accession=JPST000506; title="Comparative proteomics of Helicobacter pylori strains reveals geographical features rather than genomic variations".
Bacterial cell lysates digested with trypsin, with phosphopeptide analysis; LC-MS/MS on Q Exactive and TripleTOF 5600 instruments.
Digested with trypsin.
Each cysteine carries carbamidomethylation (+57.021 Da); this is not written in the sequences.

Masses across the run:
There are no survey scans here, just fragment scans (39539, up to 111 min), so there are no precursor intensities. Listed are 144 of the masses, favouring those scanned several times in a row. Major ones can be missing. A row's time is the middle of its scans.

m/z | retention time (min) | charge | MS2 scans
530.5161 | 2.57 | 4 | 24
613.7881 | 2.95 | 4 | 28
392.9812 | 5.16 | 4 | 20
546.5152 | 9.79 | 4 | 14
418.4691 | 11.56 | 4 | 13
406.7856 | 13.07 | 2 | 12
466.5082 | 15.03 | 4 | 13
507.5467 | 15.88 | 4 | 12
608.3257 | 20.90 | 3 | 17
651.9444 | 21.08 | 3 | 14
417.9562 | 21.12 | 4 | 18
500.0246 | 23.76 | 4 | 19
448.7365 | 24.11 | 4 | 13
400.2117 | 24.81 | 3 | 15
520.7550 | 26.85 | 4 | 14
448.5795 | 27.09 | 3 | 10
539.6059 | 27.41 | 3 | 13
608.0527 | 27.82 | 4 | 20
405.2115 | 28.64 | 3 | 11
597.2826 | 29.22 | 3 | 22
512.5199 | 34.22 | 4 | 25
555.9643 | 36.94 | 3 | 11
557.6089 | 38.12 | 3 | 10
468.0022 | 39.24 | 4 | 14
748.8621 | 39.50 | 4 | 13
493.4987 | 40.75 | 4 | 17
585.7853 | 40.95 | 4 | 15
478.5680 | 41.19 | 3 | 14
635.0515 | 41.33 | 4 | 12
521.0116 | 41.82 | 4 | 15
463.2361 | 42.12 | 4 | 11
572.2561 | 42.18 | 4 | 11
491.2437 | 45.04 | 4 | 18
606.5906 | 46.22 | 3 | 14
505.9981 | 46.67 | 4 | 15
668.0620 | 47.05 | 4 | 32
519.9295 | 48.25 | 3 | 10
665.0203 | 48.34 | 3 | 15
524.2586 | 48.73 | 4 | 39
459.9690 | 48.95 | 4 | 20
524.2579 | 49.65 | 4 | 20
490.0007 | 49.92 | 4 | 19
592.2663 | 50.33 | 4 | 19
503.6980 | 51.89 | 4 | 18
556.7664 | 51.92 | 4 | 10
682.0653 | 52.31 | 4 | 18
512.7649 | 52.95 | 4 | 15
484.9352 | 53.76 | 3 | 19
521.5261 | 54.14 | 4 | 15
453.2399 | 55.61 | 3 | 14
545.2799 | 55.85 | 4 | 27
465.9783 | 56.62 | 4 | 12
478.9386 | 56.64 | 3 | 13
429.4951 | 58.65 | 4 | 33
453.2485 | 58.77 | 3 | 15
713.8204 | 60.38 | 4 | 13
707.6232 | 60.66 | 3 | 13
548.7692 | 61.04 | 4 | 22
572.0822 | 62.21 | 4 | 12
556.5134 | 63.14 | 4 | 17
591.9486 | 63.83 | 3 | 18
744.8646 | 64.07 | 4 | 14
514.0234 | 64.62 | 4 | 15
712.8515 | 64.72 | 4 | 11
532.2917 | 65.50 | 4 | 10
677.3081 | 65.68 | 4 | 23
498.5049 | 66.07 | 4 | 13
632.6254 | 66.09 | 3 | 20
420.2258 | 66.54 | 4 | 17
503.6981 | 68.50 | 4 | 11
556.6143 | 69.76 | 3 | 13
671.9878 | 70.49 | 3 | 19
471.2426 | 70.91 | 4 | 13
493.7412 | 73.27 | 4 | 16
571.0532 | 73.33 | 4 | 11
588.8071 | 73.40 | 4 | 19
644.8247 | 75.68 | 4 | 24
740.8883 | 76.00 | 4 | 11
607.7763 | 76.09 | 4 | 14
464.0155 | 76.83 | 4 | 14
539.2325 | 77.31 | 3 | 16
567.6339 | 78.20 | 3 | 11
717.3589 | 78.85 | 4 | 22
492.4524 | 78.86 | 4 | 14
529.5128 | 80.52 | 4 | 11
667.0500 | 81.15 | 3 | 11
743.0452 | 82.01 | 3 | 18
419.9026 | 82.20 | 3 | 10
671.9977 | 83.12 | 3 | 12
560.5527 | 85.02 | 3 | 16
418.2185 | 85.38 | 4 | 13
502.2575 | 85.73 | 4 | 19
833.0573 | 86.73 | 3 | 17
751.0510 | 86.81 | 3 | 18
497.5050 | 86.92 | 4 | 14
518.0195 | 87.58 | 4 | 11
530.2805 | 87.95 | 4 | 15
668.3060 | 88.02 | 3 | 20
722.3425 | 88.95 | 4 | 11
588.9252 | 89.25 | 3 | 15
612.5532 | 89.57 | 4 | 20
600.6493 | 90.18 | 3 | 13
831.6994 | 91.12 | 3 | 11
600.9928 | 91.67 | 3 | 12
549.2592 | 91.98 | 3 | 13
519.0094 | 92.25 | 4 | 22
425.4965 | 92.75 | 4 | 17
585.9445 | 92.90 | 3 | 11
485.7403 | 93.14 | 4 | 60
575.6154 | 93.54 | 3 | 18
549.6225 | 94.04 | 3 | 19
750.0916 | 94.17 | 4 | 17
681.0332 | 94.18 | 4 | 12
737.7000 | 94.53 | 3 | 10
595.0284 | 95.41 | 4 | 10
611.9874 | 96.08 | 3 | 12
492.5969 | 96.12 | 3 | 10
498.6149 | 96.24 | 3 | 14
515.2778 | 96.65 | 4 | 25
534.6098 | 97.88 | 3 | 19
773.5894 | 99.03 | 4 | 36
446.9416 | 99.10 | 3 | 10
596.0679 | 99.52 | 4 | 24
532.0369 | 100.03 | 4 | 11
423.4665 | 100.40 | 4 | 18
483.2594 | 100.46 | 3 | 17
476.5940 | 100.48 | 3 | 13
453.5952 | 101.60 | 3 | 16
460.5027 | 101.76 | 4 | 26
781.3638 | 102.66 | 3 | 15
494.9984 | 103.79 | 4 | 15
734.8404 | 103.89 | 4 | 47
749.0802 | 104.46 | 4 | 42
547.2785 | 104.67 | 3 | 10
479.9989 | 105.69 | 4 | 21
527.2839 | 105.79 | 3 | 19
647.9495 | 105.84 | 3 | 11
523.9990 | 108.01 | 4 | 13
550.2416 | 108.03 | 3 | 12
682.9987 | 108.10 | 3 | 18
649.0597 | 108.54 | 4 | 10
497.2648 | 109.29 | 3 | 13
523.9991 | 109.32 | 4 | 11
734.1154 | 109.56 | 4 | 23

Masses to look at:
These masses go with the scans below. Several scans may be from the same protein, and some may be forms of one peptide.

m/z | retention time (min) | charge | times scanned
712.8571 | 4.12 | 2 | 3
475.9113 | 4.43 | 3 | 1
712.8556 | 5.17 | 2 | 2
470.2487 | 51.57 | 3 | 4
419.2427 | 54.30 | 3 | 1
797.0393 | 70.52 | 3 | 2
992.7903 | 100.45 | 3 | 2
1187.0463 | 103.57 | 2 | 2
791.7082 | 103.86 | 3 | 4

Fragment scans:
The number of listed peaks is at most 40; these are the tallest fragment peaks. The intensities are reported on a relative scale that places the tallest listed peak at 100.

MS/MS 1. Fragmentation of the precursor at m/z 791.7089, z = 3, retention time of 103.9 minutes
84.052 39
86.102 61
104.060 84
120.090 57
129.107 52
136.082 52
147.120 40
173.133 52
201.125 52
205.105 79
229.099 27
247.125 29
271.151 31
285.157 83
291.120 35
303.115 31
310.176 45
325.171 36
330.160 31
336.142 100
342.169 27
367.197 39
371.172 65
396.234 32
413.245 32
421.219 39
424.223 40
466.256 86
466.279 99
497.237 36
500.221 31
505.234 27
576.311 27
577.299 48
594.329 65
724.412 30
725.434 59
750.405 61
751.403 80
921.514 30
Peak assignments:
310.18,y2 +YK
367.20,y3 +G
466.26,y4 +V
594.33,y5 +Q
750.41,y7 +GV
205.11,b2 +FG
336.14,b3 +M
577.30,y5-NH3
285.16,int(NGI)
303.12,int(MNG)
Matches:
* FGMISSQTNNGAMNGIGVQVGYK - probable

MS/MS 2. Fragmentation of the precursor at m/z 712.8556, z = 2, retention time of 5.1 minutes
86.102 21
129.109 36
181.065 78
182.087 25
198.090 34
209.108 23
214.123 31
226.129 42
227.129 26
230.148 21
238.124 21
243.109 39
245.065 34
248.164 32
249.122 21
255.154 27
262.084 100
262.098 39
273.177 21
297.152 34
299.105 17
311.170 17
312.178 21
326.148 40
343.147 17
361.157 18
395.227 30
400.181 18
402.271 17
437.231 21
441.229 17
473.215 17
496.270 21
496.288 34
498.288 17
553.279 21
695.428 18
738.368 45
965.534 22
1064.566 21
Peak assignments:
248.16,y2 +TK
395.23,y3 +F
496.27,y4 +T
738.37,y6 +NQ
965.53,y8 +NI
1064.57,y9 +V
262.08,b2 +NM(ox)
361.16,b3 +V
230.15,y2-H2O
198.09,b2-CH4SO
245.07,b2-NH3
297.15,b3-CH4SO
343.15,b3-H2O
Matches:
* NM(ox)VVNINQTFTK - confident

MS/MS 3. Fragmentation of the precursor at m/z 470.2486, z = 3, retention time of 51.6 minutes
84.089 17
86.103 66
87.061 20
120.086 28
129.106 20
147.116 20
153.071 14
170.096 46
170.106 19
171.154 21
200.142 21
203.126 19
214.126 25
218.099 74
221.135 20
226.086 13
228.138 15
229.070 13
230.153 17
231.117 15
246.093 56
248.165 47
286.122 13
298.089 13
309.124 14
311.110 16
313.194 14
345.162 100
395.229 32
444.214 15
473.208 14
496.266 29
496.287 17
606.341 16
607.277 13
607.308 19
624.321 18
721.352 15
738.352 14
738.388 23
Peak assignments:
147.12,y1 +K
248.17,y2 +T
395.23,y3 +F
496.29,y4 +T
624.32,y5 +Q
738.39,y6 +N
246.09,b2 +NM
345.16,b3 +V
444.21,b4 +V
129.11,y1-H2O
230.15,y2-H2O
606.34,y5-H2O
607.31,y5-NH3
721.35,y6-NH3
229.07,b2-NH3
218.10,a2
200.14,int(NI-CO)
203.13,int(MV-CO)
228.14,int(NI)
231.12,int(MV)
313.19,int(VVN)
Matches:
* NMVVNINQTFTK - confident

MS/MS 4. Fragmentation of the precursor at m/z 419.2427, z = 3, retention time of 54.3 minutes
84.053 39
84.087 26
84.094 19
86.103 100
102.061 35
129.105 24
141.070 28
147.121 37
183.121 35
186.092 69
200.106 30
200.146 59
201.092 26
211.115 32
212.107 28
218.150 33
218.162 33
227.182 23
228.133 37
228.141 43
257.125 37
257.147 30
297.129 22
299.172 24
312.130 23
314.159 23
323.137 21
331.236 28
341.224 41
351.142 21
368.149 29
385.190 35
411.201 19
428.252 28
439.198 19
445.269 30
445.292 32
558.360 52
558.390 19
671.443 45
Peak assignments:
218.15,y2 +AK
331.24,y3 +L
445.27,y4 +N
558.36,y5 +L
671.44,y6 +I
186.09,b2 +AN
257.13,b3 +A
385.19,b4 +Q
129.11,y1-H2O
428.25,y4-NH3
368.15,b4-NH3
439.20,b5-NH3
299.17,int(NLA)
341.22,int(ILN)
Matches:
* ANAQAEILNLAK - confident

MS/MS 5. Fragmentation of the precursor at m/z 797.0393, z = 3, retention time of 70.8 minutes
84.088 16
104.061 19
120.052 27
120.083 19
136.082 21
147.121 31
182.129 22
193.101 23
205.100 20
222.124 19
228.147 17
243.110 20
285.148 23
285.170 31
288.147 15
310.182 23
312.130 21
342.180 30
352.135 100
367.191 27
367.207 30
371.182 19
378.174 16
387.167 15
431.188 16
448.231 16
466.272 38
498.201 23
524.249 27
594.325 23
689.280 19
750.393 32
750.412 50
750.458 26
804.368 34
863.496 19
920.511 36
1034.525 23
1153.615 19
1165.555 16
Relative to scan 1, the neutral mass is about 15.99 Da heavier. The peaks in common include scan 1's b2, y2, y3, y5 and y7. Moved by the same mass: that scan's b3 to 352.14.
Peak assignments:
310.18,y2 +YK
367.19,y3 +G
466.27,y4 +V
594.33,y5 +Q
750.41,y7 +GV
863.50,y8 +I
920.51,y9 +G
1034.53,y10 +N
205.10,b2 +FG
352.14,b3 +M(ox)
243.11,int(NGA)
342.18,int(NGIG)
387.17,int(TNNG)
431.19,int(SQTN)
120.08,imm. F
Matches:
* FGM(ox)ISSQTNNGAMNGIGVQVGYK - probable

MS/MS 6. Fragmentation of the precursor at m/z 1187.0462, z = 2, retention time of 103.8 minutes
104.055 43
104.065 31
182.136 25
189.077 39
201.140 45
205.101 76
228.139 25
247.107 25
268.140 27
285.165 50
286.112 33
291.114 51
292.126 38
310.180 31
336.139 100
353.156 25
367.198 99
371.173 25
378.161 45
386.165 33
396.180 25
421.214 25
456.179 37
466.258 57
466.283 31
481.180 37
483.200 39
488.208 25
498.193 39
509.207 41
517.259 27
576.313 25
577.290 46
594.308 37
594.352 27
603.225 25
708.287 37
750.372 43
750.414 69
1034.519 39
The same neutral mass as scan 1, at another charge and at about the same time. Recurring here: that scan's b2, b3, y2, y3, y4 and y7.
Peak assignments:
310.18,y2 +YK
367.20,y3 +G
466.26,y4 +V
594.31,y5 +Q
750.41,y7 +GV
205.10,b2 +FG
336.14,b3 +M
577.29,y5-NH3
228.14,int(GIG)
286.11,int(NNG)
104.06,imm. M
Matches:
* FGMISSQTNNGAMNGIGVQVGYK - probable

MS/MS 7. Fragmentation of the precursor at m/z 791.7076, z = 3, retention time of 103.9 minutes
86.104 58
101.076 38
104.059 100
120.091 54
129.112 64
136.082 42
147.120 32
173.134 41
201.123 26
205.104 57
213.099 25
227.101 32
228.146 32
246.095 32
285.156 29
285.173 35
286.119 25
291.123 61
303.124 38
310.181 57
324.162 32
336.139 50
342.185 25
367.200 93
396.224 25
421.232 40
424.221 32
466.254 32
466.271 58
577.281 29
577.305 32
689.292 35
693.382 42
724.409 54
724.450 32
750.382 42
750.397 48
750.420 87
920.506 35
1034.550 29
The same precursor as scan 1 and at about the same time. Recurring here: scan 1's b2, b3, y2, y3 and y7.
Peak assignments:
310.18,y2 +YK
367.20,y3 +G
466.27,y4 +V
693.38,y6 +VQ
750.42,y7 +G
920.51,y9 +GI
1034.55,y10 +N
205.10,b2 +FG
336.14,b3 +M
577.31,y5-NH3
285.16,int(NGI)
286.12,int(NNG)
342.19,int(NGIG)
Matches:
* FGMISSQTNNGAMNGIGVQVGYK - probable

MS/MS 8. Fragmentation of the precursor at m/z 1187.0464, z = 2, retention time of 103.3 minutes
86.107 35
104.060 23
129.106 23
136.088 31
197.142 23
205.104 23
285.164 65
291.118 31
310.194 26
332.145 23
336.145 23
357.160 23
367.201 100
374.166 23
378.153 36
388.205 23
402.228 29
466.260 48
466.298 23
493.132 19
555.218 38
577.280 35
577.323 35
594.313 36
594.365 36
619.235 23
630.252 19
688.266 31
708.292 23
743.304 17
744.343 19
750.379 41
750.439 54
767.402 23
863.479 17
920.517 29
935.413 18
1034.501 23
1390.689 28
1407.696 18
Same precursor as scan 6. Recurring here: that scan's b2, b3, y3, y4 and y5.
Peak assignments:
367.20,y3 +GYK
466.26,y4 +V
594.31,y5 +Q
750.44,y7 +GV
863.48,y8 +I
920.52,y9 +G
1407.70,y14
205.10,b2 +FG
336.15,b3 +M
577.28,y5-NH3
1390.69,y14-NH3
Matches:
* FGMISSQTNNGAMNGIGVQVGYK - probable

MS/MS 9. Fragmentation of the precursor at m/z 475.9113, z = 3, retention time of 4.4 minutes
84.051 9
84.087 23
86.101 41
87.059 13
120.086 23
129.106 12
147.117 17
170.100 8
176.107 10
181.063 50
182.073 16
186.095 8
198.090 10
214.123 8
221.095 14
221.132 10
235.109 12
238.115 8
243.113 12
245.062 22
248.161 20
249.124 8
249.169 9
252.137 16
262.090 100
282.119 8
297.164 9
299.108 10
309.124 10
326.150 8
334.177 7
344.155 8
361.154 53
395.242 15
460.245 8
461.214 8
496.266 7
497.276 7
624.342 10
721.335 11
Peak assignments:
147.12,y1 +K
248.16,y2 +T
395.24,y3 +F
496.27,y4 +T
624.34,y5 +Q
262.09,b2 +NM(ox)
361.15,b3 +V
460.25,b4 +V
129.11,y1-H2O
721.34,y6-NH3
198.09,b2-CH4SO
245.06,b2-NH3
297.16,b3-CH4SO
87.06,a1
326.15,int(NQT-H2O)
344.16,int(NQT)
Matches:
* NM(ox)VVNINQTFTK at M+1 - probable

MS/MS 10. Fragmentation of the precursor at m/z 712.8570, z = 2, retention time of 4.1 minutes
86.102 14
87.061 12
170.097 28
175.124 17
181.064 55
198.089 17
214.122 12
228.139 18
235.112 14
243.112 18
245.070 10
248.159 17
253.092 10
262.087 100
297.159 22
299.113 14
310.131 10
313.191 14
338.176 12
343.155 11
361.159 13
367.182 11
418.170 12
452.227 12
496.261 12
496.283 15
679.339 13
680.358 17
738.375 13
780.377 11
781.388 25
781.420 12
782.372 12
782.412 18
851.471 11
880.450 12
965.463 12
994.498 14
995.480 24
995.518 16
Same precursor as scan 2. Shared peaks include scan 2's b2, b3, y2 and y6.
Peak assignments:
248.16,y2 +TK
496.28,y4 +TF
738.38,y6 +NQ
851.47,y7 +I
262.09,b2 +NM(ox)
361.16,b3 +V
198.09,b2-CH4SO
245.07,b2-NH3
297.16,b3-CH4SO
343.16,b3-H2O
313.19,int(VVN)
Matches:
* NM(ox)VVNINQTFTK - confident

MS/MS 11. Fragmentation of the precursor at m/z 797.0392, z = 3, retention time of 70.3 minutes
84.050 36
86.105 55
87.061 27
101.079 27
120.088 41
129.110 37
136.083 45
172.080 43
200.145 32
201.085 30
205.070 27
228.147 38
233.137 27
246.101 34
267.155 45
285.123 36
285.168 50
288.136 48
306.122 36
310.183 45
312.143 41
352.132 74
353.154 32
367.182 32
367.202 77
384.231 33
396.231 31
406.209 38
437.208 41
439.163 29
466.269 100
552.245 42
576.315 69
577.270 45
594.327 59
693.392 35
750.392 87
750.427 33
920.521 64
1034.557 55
Same precursor as scan 5. Recurring here: that scan's b3, y2, y4, y5, y7 and y9.
Peak assignments:
310.18,y2 +YK
367.20,y3 +G
466.27,y4 +V
594.33,y5 +Q
693.39,y6 +V
750.43,y7 +G
920.52,y9 +GI
1034.56,y10 +N
352.13,b3 +FGM(ox)
552.25,b5 +IS
288.14,b3-CH4SO
384.23,int(GVQV)
Matches:
* FGM(ox)ISSQTNNGAMNGIGVQVGYK - probable

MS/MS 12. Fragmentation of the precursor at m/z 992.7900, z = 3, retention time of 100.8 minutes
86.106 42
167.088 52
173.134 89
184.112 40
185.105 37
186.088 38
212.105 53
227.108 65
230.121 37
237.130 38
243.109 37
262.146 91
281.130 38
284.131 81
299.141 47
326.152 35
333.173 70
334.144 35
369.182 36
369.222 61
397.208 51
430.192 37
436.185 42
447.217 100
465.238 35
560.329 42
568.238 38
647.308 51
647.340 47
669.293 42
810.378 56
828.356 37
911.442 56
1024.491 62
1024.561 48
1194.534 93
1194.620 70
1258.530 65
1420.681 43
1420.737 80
Peak assignments:
262.15,y2 +DK
333.17,y3 +A
167.09,y3++
447.22,y4 +N
647.34,y6 +SL
810.38,y7 +Y
911.44,y8 +T
1024.56,y9 +L
1194.62,y11 +GL
1420.74,y13 +PE
828.36,b7
1258.53,b11
430.19,y4-NH3
1194.53,b11-CH4SO
669.29,b12-H2O++
1024.49,b19-H2O++
173.13,a2
186.09,int(NA)
212.11,int(NP)
243.11,int(QN)
397.21,int(PEGL)
Matches:
* SLQNM(ox)THSTQNPNSPEGLLTYSLNADK - probable

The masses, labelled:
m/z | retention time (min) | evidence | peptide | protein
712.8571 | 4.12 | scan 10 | NM(ox)VVNINQTFTK | SabA N-terminal extracellular adhesion domain-containing protein (A0AB73QFC4)
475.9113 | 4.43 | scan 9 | NM(ox)VVNINQTFTK at M+1 | SabA N-terminal extracellular adhesion domain-containing protein (A0AB73QFC4)
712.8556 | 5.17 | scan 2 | NM(ox)VVNINQTFTK | SabA N-terminal extracellular adhesion domain-containing protein (A0AB73QFC4)
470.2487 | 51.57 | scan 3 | NMVVNINQTFTK | SabA N-terminal extracellular adhesion domain-containing protein (A0AB73QFC4)
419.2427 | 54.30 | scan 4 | ANAQAEILNLAK | a variant or close relative of SabA N-terminal extracellular adhesion domain-containing protein (A0AB73QFC4)
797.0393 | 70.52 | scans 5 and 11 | FGM(ox)ISSQTNNGAMNGIGVQVGYK | a variant or close relative of SabA N-terminal extracellular adhesion domain-containing protein (A0AB73QFC4)
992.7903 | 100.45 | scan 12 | SLQNM(ox)THSTQNPNSPEGLLTYSLNADK | a variant or close relative of SabA N-terminal extracellular adhesion domain-containing protein (A0AB73QFC4)
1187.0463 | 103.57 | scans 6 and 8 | FGMISSQTNNGAMNGIGVQVGYK | a variant or close relative of SabA N-terminal extracellular adhesion domain-containing protein (A0AB73QFC4)
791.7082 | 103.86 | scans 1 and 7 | FGMISSQTNNGAMNGIGVQVGYK | a variant or close relative of SabA N-terminal extracellular adhesion domain-containing protein (A0AB73QFC4)

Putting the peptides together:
- Scans 1, 2, 3, 4, 5, 6, 7, 8, 9, 10, 11 and 12: 4 peptides of SabA N-terminal extracellular adhesion domain-containing protein (BB451_04060, A0AB73QFC4) or of its close relatives.